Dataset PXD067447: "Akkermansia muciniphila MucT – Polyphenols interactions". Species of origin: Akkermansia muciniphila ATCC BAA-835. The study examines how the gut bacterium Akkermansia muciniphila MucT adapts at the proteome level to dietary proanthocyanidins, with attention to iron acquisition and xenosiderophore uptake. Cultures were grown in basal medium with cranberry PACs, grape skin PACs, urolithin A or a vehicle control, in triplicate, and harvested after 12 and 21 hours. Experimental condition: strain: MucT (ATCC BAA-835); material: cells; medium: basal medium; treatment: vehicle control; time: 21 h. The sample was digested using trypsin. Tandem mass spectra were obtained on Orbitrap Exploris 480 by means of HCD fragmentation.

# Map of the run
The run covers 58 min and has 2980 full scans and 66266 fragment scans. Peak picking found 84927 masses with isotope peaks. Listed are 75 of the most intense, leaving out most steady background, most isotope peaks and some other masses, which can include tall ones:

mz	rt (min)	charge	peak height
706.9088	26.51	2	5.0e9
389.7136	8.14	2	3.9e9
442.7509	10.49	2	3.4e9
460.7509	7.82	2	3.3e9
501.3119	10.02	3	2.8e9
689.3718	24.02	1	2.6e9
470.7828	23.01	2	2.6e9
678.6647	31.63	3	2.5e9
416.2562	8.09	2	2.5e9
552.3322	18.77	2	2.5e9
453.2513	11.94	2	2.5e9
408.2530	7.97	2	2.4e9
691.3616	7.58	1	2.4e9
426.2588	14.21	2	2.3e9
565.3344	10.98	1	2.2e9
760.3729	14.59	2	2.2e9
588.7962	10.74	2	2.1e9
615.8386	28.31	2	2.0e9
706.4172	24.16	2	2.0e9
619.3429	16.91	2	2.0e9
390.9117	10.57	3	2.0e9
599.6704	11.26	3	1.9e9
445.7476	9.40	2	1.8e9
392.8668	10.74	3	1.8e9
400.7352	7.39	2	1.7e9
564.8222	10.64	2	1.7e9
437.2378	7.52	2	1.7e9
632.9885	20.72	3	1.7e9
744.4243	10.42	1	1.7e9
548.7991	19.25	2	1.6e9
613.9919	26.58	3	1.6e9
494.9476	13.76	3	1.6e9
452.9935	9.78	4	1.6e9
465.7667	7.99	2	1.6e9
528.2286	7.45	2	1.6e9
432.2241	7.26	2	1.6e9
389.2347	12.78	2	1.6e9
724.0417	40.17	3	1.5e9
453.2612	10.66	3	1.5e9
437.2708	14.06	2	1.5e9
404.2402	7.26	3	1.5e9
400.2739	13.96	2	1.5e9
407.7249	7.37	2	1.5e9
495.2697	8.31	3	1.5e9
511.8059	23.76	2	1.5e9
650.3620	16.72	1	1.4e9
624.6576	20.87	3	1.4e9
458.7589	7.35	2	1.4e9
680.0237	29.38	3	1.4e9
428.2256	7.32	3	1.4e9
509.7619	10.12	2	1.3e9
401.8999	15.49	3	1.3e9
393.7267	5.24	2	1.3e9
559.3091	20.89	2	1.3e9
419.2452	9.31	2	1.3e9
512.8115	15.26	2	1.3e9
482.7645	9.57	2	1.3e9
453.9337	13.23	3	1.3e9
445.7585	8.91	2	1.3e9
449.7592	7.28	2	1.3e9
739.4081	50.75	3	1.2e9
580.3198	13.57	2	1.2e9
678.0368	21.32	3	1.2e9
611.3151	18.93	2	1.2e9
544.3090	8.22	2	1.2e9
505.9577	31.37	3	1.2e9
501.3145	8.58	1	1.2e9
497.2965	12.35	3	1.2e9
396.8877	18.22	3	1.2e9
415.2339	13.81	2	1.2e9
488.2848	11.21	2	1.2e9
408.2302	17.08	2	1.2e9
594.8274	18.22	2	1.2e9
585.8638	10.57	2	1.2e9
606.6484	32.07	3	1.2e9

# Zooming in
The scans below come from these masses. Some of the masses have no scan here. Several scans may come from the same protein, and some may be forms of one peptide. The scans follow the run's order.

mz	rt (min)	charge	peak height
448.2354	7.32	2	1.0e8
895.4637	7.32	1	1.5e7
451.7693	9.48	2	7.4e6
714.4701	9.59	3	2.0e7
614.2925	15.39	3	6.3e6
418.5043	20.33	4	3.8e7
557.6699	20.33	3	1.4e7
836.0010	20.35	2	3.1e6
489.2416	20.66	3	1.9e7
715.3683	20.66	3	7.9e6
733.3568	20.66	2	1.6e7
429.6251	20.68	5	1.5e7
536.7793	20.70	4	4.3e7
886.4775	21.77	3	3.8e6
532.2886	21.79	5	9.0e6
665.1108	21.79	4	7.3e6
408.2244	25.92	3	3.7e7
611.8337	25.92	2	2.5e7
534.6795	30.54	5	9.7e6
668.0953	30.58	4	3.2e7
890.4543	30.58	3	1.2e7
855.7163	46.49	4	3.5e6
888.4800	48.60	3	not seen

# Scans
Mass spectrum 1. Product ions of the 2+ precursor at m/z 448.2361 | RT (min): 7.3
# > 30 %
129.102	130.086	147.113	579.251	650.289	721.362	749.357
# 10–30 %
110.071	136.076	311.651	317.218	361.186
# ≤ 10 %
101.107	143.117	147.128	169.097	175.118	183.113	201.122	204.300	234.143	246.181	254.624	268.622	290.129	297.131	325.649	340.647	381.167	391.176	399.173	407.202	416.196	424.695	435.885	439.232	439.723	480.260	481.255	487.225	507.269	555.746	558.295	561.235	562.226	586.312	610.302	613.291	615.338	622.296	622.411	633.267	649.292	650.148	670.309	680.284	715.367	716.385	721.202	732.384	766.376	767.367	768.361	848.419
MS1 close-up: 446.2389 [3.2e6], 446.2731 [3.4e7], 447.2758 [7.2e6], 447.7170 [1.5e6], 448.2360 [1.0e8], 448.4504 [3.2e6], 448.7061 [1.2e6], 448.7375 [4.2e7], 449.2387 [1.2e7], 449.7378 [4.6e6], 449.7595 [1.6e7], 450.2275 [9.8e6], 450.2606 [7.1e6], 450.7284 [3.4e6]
Ion assignments: y1 +K (147.113); y2 +V (246.181); y3 +A (317.218); b3 +YSR (407.202); b5 +GD (579.251); b5 2+ (290.129); b6 +A (650.289); b6 2+ (325.649); b7 +V (749.357); y1-H2O (129.102); y1-NH3 (130.086); y7-NH3 (715.367); b5-H2O (561.235); b5-NH3 (562.226); b6-NH3 (633.267); a6 (622.296); a7 (721.362); parent-H2O 2+ (439.232); parent-NH3 2+ (439.723); imm(K) (101.107); imm(Y) (136.076)
Best match: YSRGDAVK, probability 0.90
Source protein: Glycoside hydrolase family 31 (Amuc_1008, B2UQU9)

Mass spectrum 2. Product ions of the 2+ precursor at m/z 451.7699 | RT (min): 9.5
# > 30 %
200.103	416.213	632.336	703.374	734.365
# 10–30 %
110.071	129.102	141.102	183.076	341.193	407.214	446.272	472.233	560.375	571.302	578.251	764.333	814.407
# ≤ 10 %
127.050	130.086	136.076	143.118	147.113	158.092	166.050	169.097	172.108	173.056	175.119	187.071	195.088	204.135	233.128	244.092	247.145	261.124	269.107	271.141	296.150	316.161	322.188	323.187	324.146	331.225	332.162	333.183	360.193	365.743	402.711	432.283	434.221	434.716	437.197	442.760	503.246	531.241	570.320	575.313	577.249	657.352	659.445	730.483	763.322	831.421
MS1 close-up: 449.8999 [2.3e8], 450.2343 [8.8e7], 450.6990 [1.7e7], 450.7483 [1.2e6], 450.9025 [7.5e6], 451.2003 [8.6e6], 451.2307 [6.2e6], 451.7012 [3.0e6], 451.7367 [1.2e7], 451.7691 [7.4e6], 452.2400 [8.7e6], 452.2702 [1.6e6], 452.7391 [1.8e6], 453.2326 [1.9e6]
Ion assignments: y1 +K (147.113); y4 +VSV (432.283); y5 +K (560.375); y6 +V (659.445); y7 +A (730.483); y7 2+ (365.743); b2 +GD (173.056); b3 +A (244.092); b6 +VKV (570.320); b7 +S (657.352); y1-H2O (129.102); y1-NH3 (130.086); parent-H2O 2+ (442.760)
Best match: GDAVKVSVK, probability 0.90
Source protein: Glycoside hydrolase family 31 (Amuc_1008, B2UQU9)

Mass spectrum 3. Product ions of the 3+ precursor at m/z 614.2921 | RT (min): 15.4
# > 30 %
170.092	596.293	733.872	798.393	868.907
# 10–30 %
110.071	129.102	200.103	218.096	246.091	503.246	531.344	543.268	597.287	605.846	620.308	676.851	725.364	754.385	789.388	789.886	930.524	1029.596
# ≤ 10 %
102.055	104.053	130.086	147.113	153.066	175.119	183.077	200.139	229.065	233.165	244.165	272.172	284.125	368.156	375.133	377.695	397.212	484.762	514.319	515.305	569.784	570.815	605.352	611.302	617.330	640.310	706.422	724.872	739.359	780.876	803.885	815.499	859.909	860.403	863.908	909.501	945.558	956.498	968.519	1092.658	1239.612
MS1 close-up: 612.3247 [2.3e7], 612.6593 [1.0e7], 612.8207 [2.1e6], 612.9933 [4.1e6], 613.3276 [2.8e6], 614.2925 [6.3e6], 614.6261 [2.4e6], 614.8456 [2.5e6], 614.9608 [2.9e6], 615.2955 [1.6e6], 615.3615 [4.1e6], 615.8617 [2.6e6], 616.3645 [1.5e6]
Ion assignments: y1 +K (147.113); y5 (503.246); y6 +H (640.310); y10 2+ (569.784); y11 +T (1239.612); y11 2+ (620.308); y12 2+ +L (676.851); y13 2+ +N (733.872); y14 2+ +E (798.393); y15 2+ +M (863.908); b2 +NM (246.091); b3 +E (375.133); y1-H2O (129.102); y1-NH3 (130.086); y11-H2O 2+ (611.302); y13-H2O 2+ (724.872); y13-NH3 2+ (725.364); y14-H2O 2+ (789.388); y14-NH3 2+ (789.886); b2-NH3 (229.065); a2 (218.096); imm(E) (102.055); imm(M) (104.053); imm(H) (110.071)
Best match: NMENLTNDRLHTN[Ammonia-loss]GTK, probability 0.70
Source protein: Glycoside hydrolase family 31 (Amuc_1008, B2UQU9), if the peptide is right

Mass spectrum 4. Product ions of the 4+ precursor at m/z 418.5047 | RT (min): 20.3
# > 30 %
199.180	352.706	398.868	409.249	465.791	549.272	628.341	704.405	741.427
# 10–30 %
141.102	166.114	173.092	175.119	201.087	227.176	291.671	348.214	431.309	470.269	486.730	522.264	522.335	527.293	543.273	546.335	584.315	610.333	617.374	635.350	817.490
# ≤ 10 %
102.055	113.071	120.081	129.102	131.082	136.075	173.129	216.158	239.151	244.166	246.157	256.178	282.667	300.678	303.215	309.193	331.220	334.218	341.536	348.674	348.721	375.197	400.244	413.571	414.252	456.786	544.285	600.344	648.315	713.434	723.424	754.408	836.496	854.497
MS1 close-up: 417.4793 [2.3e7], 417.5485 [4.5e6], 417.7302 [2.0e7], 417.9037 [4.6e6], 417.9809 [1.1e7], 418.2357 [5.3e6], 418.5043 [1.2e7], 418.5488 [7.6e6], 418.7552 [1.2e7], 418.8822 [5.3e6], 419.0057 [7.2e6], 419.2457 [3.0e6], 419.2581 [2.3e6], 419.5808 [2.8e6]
Ion assignments: y1 +R (175.119); y2 +K (303.215); y3 +K (431.309); y3 2+ (216.158); y4 +D (546.335); y5 +A (617.374); y5 2+ (309.193); y6 +S (704.405); y6 2+ (352.706); y7 +L (817.490); y7 2+ (409.249); y8 2+ +L (465.791); y9 2+ +L (522.335); b2 +VR (256.178); b4 +VD (470.269); b5 +G (527.293); b6 +T (628.341); b7 +L (741.427); y5-NH3 (600.344); y5-NH3 2+ (300.678); y7-H2O 2+ (400.244); y8-H2O 2+ (456.786); b2-NH3 (239.151); b2-NH3 2+ (120.081); b6-H2O (610.333); b8-H2O (836.496); a7 (713.434); int(LL-CO) (199.180); int(LL) (227.176)
Best match: VRVDGTLLLSADKKR, probability 0.99
Source protein: Glycoside hydrolase family 31 (Amuc_1008, B2UQU9)

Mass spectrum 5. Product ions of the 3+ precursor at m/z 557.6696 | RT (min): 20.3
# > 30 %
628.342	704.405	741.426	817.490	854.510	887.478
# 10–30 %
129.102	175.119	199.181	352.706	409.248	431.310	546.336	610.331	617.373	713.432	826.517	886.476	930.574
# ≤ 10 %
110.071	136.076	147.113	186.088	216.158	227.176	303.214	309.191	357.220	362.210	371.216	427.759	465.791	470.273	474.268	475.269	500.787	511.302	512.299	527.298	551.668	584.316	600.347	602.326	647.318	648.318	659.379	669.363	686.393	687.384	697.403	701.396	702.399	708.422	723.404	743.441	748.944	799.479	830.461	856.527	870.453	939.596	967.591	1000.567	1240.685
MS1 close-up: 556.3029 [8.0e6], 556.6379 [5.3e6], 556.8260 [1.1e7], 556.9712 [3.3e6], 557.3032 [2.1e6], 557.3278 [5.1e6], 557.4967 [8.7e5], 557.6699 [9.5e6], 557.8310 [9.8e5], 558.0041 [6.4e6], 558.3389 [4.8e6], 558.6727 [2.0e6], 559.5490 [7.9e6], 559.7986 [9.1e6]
The same neutral mass as scan 4, in a different charge state and at about the same time. The peaks in common include scan 4's y4, y5, y5 2+, y6, y6 2+, y7, y7 2+ and y8 2+.
Ion assignments: y1 +R (175.119); y2 +K (303.214); y3 +K (431.310); y3 2+ (216.158); y4 +D (546.336); y5 +A (617.373); y5 2+ (309.191); y6 +S (704.405); y6 2+ (352.706); y7 +L (817.490); y7 2+ (409.248); y8 +L (930.574); y8 2+ (465.791); y13 2+ (708.422); b4 (470.273); b5 +G (527.298); b6 +T (628.342); b7 +L (741.426); b7 2+ (371.216); b8 +L (854.510); b8 2+ (427.759); b9 +L (967.591); b12 +SAD (1240.685); b14 2+ +KK (748.944); y5-NH3 (600.347); y6-H2O (686.393); y6-NH3 (687.384); y7-H2O (799.479); b6-H2O (610.331); b7-H2O 2+ (362.210); a7 (713.432); a8 (826.517); a9 (939.596); parent-H2O 3+ (551.668)
Best match: VRVDGTLLLSADKKR, probability 0.99
Source protein: Glycoside hydrolase family 31 (Amuc_1008, B2UQU9)
Probable second peptide in the scan: IIGQVQAIDR, charge 2, m/z 556.83; its peaks: b2 (227.176); y4 (474.268); y5 (602.326); y6 (701.396); y8 (886.476)

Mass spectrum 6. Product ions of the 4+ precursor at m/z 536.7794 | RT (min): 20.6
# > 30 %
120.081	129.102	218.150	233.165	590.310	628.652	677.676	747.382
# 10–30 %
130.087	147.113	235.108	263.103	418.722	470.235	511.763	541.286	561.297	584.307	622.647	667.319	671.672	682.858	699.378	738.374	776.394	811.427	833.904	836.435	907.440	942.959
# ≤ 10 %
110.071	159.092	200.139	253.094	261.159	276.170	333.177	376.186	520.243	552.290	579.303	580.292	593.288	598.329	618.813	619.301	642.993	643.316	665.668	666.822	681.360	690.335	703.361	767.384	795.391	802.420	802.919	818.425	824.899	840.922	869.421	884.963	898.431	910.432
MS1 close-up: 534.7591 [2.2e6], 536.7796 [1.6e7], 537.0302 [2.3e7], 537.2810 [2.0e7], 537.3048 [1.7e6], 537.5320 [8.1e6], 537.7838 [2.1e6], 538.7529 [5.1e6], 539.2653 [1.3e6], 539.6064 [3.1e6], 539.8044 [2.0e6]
Ion assignments: y1 +K (147.113); y2 +A (218.150); y3 +D (333.177); y4 +H (470.235); y5 +K (598.329); y6 +T (699.378); y7 +H (836.435); y7 2+ (418.722); y8 2+ +W (511.763); y9 2+ +V (561.297); y10 2+ +D (618.813); y11 2+ +K (682.858); y12 2+ +E (747.382); y13 2+ +K (811.427); y13 3+ (541.286); y14 2+ +F (884.963); y14 3+ (590.310); y15 3+ +D (628.652); y16 3+ +F (677.676); b2 +LF (261.159); b3 +D (376.186); b15 3+ (642.993); y1-H2O (129.102); y1-NH3 (130.087); y2-H2O (200.139); y7-H2O (818.425); y9-H2O 2+ (552.290); y12-H2O 2+ (738.374); y13-H2O 2+ (802.420); y13-NH3 2+ (802.919); a2 (233.165); int(FD-CO) (235.108); int(HD) (253.094); int(FD) (263.103); int(FK) (276.170); int(DFKE) (520.243); imm(H) (110.071); imm(F) (120.081); imm(W) (159.092)
Best match: LFDFKEKDVWHTKHDAK, probability 0.99
Source protein: Glycoside hydrolase family 31 (Amuc_1008, B2UQU9)

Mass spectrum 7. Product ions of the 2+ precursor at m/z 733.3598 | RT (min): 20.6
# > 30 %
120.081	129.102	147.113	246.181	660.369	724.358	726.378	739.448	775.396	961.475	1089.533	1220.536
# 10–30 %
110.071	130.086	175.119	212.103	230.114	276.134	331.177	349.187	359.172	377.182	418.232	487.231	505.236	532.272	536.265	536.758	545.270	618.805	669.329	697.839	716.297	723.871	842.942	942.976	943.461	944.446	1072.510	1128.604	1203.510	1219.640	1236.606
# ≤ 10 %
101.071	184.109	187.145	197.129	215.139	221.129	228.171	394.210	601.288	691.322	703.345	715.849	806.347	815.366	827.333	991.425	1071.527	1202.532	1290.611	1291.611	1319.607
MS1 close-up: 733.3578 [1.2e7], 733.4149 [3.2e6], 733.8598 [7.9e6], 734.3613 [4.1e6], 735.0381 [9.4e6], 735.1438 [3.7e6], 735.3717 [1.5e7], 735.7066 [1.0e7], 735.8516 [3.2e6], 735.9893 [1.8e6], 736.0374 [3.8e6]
Ion assignments: y1 +K (147.113); y2 +V (246.181); y4 +GD (418.232); y5 +N (532.272); y6 +K (660.369); y7 +D (775.396); y8 +W (961.475); y9 +Q (1089.533); y9 2+ (545.270); y10 +F (1236.606); y10 2+ (618.805); y11 2+ +T (669.329); y12 2+ +G (697.839); b3 +AGT (230.114); b4 +F (377.182); b6 +QW (691.322); b7 +D (806.347); b11 (1220.536); b12 +V (1319.607); y1-H2O (129.102); y1-NH3 (130.086); y2-H2O (228.171); y8-H2O (943.461); y8-NH3 (944.446); y9-H2O (1071.527); y9-NH3 (1072.510); y9-H2O 2+ (536.265); y9-NH3 2+ (536.758); b3-H2O (212.103); b4-H2O (359.172); b5-H2O (487.231); b11-H2O (1202.532); b11-NH3 (1203.510); a2 (101.071); a4 (349.187); a12 (1291.611); parent-H2O 2+ (724.358); int(FQ) (276.134); imm(F) (120.081)
Best match: AGTFQWDKNGDVK, probability 0.99
Source protein: Glycoside hydrolase family 31 (Amuc_1008, B2UQU9)

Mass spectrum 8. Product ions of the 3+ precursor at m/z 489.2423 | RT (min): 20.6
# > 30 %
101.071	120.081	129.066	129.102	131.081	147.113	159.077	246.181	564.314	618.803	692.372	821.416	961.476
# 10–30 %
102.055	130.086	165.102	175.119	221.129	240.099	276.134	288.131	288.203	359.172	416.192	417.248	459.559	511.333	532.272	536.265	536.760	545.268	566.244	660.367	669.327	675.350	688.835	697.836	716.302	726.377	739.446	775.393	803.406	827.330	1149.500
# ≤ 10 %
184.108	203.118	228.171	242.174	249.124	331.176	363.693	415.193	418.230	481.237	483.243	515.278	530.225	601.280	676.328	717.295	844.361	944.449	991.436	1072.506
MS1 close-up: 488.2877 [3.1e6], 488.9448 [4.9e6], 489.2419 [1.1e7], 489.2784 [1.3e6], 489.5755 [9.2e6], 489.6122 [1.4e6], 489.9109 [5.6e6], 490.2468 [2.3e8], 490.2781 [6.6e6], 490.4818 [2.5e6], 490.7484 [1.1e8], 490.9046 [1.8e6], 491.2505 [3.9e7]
The same neutral mass as scan 7, in a different charge state and at about the same time. Shared peaks include that scan's y5, y6, y7, y8, y9 2+, y10 2+, y11 2+ and y12 2+.
Ion assignments: y1 +K (147.113); y2 +V (246.181); y4 +GD (418.230); y5 +N (532.272); y6 +K (660.367); y7 +D (775.393); y8 +W (961.476); y8 2+ (481.237); y9 2+ +Q (545.268); y10 2+ +F (618.803); y11 2+ +T (669.327); y12 2+ +G (697.836); b2 +AG (129.066); y1-H2O (129.102); y1-NH3 (130.086); y2-H2O (228.171); y8-NH3 (944.449); y9-NH3 (1072.506); y9-H2O 2+ (536.265); y9-NH3 2+ (536.760); y12-H2O 2+ (688.835); b4-H2O (359.172); a2 (101.071); int(GT-CO) (131.081); int(GT) (159.077); int(TF-CO) (221.129); int(TF) (249.124); int(FQ) (276.134); int(DKNG) (415.193); imm(F) (120.081)
Best match: AGTFQWDKNGDVK, probability 0.99
Source protein: Glycoside hydrolase family 31 (Amuc_1008, B2UQU9)
Probable second peptide in the scan: IRQLLDPNGPDVK, charge 3, m/z 488.95; its peaks: b4 (511.333); y5 (515.278); y7 (726.377); b6 (739.446)

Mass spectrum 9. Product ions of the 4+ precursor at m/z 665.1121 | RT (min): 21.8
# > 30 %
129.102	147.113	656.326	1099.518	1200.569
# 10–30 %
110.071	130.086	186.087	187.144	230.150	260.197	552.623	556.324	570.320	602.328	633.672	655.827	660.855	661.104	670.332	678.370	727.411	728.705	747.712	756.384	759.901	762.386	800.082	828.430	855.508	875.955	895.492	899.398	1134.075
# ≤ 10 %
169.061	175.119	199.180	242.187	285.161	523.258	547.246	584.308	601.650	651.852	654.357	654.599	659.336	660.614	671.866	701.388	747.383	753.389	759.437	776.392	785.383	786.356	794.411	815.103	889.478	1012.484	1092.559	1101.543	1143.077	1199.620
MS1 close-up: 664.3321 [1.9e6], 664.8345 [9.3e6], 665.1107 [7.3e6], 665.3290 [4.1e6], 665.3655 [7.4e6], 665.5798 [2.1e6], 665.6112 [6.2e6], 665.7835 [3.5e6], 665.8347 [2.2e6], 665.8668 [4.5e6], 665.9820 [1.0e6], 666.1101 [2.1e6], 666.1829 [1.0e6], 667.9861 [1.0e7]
Ion assignments: y1 +K (147.113); y2 +L (260.197); y3 2+ +L (187.144); y8 (759.437); y13 2+ (678.370); y14 2+ +Y (759.901); y15 2+ +H (828.430); y15 3+ (552.623); y16 3+ +F (601.650); y21 3+ (815.103); b6 (727.411); b7 +K (855.508); b9 2+ +FH (570.320); b10 2+ +Y (651.852); b11 2+ +V (701.388); b15 3+ (633.672); b19 2+ (1092.559); b19 3+ (728.705); b20 2+ +T (1143.077); b20 3+ (762.386); b21 2+ +L (1199.620); b21 3+ (800.082); y1-H2O (129.102); y1-NH3 (130.086); y2-H2O (242.187); b20-H2O 2+ (1134.075); parent-H2O 4+ (660.614); parent-NH3 4+ (660.855); imm(H) (110.071); parent-NH3 4+ isotope (661.104)
Best match: TINRLEKFHYVPREDGGNGTLLK, probability 0.99
Source protein: Glycoside hydrolase family 31 (Amuc_1008, B2UQU9)
Probable second peptide in the scan: KTSLNDFANYR, charge 2, m/z 664.83; its peaks: y1 (175.119); b2 (230.150); b6 (659.336); y5 (670.332); y7 (899.398); y8 (1012.484); y9 (1099.518); y10 (1200.569)

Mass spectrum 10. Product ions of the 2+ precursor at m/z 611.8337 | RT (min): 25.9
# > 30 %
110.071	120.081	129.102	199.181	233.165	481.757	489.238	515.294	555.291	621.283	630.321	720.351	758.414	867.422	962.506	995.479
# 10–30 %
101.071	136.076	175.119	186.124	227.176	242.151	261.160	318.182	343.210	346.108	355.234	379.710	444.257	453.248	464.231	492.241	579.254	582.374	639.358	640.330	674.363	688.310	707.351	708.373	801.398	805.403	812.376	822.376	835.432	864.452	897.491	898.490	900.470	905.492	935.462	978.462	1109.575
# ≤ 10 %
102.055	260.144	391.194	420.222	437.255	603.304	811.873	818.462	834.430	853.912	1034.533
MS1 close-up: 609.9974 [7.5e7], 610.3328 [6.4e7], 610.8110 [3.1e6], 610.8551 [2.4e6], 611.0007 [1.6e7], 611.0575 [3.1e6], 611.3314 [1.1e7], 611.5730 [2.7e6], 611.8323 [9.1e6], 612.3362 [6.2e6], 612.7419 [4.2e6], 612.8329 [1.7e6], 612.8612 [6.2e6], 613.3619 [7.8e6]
Ion assignments: y1 +R (175.119); y4 +PTA (444.257); y5 +A (515.294); y6 +D (630.321); y7 +K (758.414); y7 2+ (379.710); y8 +F (905.492); y8 2+ (453.248); y9 +G (962.506); y9 2+ (481.757); y10 +F (1109.575); y10 2+ (555.291); b2 +IF (261.160); b3 +G (318.182); b6 +FKD (708.373); a2 (233.165); imm(F) (120.081)
Best match: IFGFKDAPTAR, probability 0.99
Source protein: Glycoside hydrolase family 31 (Amuc_1008, B2UQU9)

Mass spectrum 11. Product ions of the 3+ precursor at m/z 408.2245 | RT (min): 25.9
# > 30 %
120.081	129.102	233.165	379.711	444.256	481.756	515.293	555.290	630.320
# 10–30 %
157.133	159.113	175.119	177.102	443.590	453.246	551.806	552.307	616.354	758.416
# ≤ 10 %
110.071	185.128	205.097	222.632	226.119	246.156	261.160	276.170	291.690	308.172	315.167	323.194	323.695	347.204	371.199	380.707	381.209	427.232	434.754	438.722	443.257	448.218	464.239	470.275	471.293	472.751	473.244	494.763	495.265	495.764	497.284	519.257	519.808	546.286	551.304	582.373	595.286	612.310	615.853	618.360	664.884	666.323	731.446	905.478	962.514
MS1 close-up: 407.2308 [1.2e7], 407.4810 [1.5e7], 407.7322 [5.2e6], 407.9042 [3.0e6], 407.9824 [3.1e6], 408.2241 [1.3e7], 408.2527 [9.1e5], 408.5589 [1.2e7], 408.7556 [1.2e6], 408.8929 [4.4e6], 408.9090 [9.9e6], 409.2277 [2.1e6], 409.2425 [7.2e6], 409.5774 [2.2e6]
Same neutral mass as scan 10, in a different charge state and at about the same time. Shared peaks include scan 10's y6, y7, y7 2+, y8, y8 2+, y9, y9 2+ and y10 2+.
Ion assignments: y1 +R (175.119); y2 +A (246.156); y3 +T (347.204); y4 +P (444.256); y4 2+ (222.632); y5 +A (515.293); y6 +D (630.320); y7 +K (758.416); y7 2+ (379.711); y8 +F (905.478); y8 2+ (453.246); y9 +G (962.514); y9 2+ (481.756); y10 2+ +F (555.290); b2 +IF (261.160); y4-NH3 (427.232); y5-H2O (497.284); y6-H2O (612.310); y7-NH3 2+ (371.199); y9-H2O 2+ (472.751); y9-NH3 2+ (473.244); y10-H2O 2+ (546.286); a2 (233.165); int(FG-CO) (177.102); int(FG) (205.097); int(FK) (276.170); int(KDA) (315.167); int(GFKD) (448.218); imm(F) (120.081)
Best match: IFGFKDAPTAR, probability 0.99
Source protein: Glycoside hydrolase family 31 (Amuc_1008, B2UQU9)

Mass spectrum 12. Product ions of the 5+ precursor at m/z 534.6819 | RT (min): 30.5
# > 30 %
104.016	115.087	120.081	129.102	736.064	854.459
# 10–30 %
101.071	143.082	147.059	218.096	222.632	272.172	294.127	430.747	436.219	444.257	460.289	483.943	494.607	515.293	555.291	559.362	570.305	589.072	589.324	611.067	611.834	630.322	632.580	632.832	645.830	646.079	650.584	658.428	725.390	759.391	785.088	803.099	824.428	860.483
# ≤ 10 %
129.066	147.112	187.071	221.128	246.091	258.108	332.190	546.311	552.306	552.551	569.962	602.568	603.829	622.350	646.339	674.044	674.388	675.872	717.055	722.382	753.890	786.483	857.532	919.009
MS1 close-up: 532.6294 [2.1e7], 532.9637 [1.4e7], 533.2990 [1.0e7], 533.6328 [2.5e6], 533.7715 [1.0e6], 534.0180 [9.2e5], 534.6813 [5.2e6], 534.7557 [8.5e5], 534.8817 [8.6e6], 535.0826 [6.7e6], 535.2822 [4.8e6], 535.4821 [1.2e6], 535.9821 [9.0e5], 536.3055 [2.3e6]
Compared with scan 10, the neutral mass is about 1446.72 Da heavier. Recurring here: scan 10's y4, y5, y6 and y10 2+.
Ion assignments: y4 (444.257); y4 2+ (222.632); y5 +A (515.293); y6 +D (630.322); y10 2+ (555.291); y11 2+ +I (611.834); y12 2+ +K (675.872); y13 3+ +V (483.943); y19 3+ (722.382); b2 +AG (129.066); b15 3+ (569.962); a2 (101.071); imm(F) (120.081)
Best match: AGTFQWDKNGDVKIFGFKDAPTAR, probability 0.90
Source protein: Glycoside hydrolase family 31 (Amuc_1008, B2UQU9)

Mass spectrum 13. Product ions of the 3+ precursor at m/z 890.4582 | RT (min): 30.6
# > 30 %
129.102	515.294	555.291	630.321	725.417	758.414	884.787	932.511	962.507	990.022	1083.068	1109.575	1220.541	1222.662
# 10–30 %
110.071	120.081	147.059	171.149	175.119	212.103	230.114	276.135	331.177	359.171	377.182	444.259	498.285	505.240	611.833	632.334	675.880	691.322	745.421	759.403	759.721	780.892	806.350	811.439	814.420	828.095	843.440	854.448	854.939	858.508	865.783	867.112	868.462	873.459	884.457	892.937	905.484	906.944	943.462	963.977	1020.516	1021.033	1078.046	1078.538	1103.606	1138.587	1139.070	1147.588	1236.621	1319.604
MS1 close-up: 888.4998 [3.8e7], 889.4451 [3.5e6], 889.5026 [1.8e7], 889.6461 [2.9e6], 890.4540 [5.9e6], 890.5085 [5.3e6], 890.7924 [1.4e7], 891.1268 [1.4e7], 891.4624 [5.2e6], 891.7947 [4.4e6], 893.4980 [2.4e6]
The same neutral mass as scan 12, in a different charge state and at about the same time. Shared peaks include scan 12's y4, y5, y6, y10 2+, y11 2+ and y12 2+.
Ion assignments: y1 +R (175.119); y4 +PTA (444.259); y5 +A (515.294); y6 +D (630.321); y7 +K (758.414); y8 +F (905.484); y9 +G (962.507); y10 +F (1109.575); y10 2+ (555.291); y11 +I (1222.662); y11 2+ (611.833); y12 2+ +K (675.880); y13 2+ +V (725.417); y15 2+ +GD (811.439); y16 2+ +N (868.462); y17 2+ +K (932.511); y18 2+ +D (990.022); y19 2+ +W (1083.068); b3 +AGT (230.114); b4 +F (377.182); b5 +Q (505.240); b6 +W (691.322); b7 +D (806.350); b11 (1220.541); b12 +V (1319.604); b14 2+ +KI (780.892); b18 2+ (1020.516); y20-NH3 2+ (1138.587); b3-H2O (212.103); b4-H2O (359.171); parent-H2O 3+ (884.457); parent-NH3 3+ (884.787); int(FQ) (276.135); imm(F) (120.081)
Best match: AGTFQWDKNGDVKIFGFKDAPTAR, probability 0.99
Source protein: Glycoside hydrolase family 31 (Amuc_1008, B2UQU9)

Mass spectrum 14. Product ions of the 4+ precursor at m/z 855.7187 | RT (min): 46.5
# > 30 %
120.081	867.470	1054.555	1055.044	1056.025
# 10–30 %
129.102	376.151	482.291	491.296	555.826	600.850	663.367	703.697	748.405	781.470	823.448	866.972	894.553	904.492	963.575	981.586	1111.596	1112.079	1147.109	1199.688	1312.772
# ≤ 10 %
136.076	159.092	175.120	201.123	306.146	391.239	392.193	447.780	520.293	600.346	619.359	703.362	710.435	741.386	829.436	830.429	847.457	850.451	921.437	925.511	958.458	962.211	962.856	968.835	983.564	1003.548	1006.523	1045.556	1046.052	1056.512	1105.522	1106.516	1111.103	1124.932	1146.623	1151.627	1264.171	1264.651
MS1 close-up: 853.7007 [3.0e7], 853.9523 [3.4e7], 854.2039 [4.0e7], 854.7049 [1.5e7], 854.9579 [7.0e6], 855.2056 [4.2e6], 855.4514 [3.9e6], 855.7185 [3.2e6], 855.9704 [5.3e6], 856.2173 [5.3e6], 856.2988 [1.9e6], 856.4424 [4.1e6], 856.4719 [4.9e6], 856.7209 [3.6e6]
Ion assignments: y3 +NMK (392.193); y4 +K (520.293); y5 +V (619.359); y6 +E (748.405); y8 +GV (904.492); y9 +V (1003.548); y15 2+ (866.972); y18 2+ +PYD (1054.555); y18 3+ (703.362); b6 (710.435); b7 +A (781.470); b7 2+ (391.239); b8 +L (894.553); b8 2+ (447.780); b9 +S (981.586); b9 2+ (491.296); b11 +FA (1199.688); b11 2+ (600.346); b12 +L (1312.772); y1-H2O (129.102); b9-H2O (963.575); b9-H2O 2+ (482.291); b10-H2O 2+ (555.826); int(LS) (201.123); int(SFA) (306.146); int(PYD) (376.151); imm(F) (120.081); imm(Y) (136.076); b11 2+ isotope (600.850); y18 3+ isotope (703.697); y15 2+ isotope (867.470)
Best match: NLRLVNALSFALPYDPKDLEFVGVEVKNMK, probability 0.99
Source protein: Glycoside hydrolase family 31 (Amuc_1008, B2UQU9)

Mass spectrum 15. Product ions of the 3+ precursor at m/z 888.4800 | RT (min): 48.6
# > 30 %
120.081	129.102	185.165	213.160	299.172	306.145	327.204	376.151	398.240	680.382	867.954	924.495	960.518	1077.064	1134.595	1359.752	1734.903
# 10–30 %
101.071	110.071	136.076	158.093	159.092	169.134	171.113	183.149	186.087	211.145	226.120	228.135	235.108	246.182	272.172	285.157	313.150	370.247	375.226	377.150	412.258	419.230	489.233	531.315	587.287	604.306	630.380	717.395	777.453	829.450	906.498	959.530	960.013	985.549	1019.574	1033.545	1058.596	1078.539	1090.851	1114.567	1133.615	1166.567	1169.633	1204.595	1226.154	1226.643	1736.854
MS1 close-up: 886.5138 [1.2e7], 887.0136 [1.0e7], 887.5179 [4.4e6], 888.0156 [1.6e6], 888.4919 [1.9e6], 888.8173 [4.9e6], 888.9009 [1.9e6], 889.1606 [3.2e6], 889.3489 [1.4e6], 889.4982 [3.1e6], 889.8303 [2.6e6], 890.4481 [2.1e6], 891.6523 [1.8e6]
Ion assignments: y2 +VK (246.182); y3 +E (375.226); y5 +GV (531.315); y6 +V (630.380); y7 +F (777.453); y8 +E (906.498); y9 +L (1019.574); y10 +D (1134.595); y12 +PK (1359.752); y12 2+ (680.382); y15 +PYD (1734.903); y15 2+ (867.954); y16 2+ +L (924.495); y17 2+ +A (960.013); y18 2+ +F (1033.545); y19 2+ +S (1077.064); y20 2+ +L (1133.615); y22 2+ +NA (1226.154); b2 +LV (213.160); b3 +N (327.204); b4 +A (398.240); y1-H2O (129.102); a2 (185.165); a4 (370.247); int(NA-CO) (158.093); int(LP-CO) (183.149); int(NA) (186.087); int(LP) (211.145); int(SF) (235.108); int(VNA) (285.157); int(NAL) (299.172); int(SFA) (306.145); int(PYD) (376.151); int(ALSF) (419.230); int(LPYD) (489.233); imm(F) (120.081); imm(Y) (136.076); y17 2+ isotope (960.518)
Best match: LVNALSFALPYDPKDLEFVGVEVK, probability 0.99
Source protein: Glycoside hydrolase family 31 (Amuc_1008, B2UQU9)

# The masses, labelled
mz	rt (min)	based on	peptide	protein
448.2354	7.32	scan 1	YSRGDAVK	Glycoside hydrolase family 31 (B2UQU9)
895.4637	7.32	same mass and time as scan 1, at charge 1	YSRGDAVK	Glycoside hydrolase family 31 (B2UQU9)
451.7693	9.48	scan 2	GDAVKVSVK	Glycoside hydrolase family 31 (B2UQU9)
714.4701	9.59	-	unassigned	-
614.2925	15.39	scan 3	NMENLTNDRLHTN[Ammonia-loss]GTK (uncertain)	Glycoside hydrolase family 31 (B2UQU9), if the peptide is right
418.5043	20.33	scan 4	VRVDGTLLLSADKKR	Glycoside hydrolase family 31 (B2UQU9)
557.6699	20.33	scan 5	VRVDGTLLLSADKKR	Glycoside hydrolase family 31 (B2UQU9)
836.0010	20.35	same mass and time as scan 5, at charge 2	VRVDGTLLLSADKKR	Glycoside hydrolase family 31 (B2UQU9)
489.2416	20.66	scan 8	AGTFQWDKNGDVK	Glycoside hydrolase family 31 (B2UQU9)
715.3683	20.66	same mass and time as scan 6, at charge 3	LFDFKEKDVWHTKHDAK	Glycoside hydrolase family 31 (B2UQU9)
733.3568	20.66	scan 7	AGTFQWDKNGDVK	Glycoside hydrolase family 31 (B2UQU9)
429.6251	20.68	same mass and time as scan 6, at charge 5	LFDFKEKDVWHTKHDAK	Glycoside hydrolase family 31 (B2UQU9)
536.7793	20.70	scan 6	LFDFKEKDVWHTKHDAK	Glycoside hydrolase family 31 (B2UQU9)
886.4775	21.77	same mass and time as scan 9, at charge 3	TINRLEKFHYVPREDGGNGTLLK	Glycoside hydrolase family 31 (B2UQU9)
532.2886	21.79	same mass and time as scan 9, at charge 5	TINRLEKFHYVPREDGGNGTLLK	Glycoside hydrolase family 31 (B2UQU9)
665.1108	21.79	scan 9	TINRLEKFHYVPREDGGNGTLLK	Glycoside hydrolase family 31 (B2UQU9)
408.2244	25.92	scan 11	IFGFKDAPTAR	Glycoside hydrolase family 31 (B2UQU9)
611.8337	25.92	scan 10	IFGFKDAPTAR	Glycoside hydrolase family 31 (B2UQU9)
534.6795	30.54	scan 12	AGTFQWDKNGDVKIFGFKDAPTAR	Glycoside hydrolase family 31 (B2UQU9)
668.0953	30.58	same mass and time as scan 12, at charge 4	AGTFQWDKNGDVKIFGFKDAPTAR	Glycoside hydrolase family 31 (B2UQU9)
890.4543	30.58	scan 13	AGTFQWDKNGDVKIFGFKDAPTAR	Glycoside hydrolase family 31 (B2UQU9)
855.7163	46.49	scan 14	NLRLVNALSFALPYDPKDLEFVGVEVKNMK	Glycoside hydrolase family 31 (B2UQU9)
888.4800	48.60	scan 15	LVNALSFALPYDPKDLEFVGVEVK	Glycoside hydrolase family 31 (B2UQU9)

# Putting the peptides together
- Scans 1, 2, 4, 5, 6, 7, 8, 9, 10, 11, 12, 13, 14 and 15: 10 peptides of Glycoside hydrolase family 31 (Amuc_1008, B2UQU9). These scans cover residues 969-985, 997-1019, 1034-1057, 1184-1210 and 1213-1242 of its 1311 residues. Scan 3 may belong here too.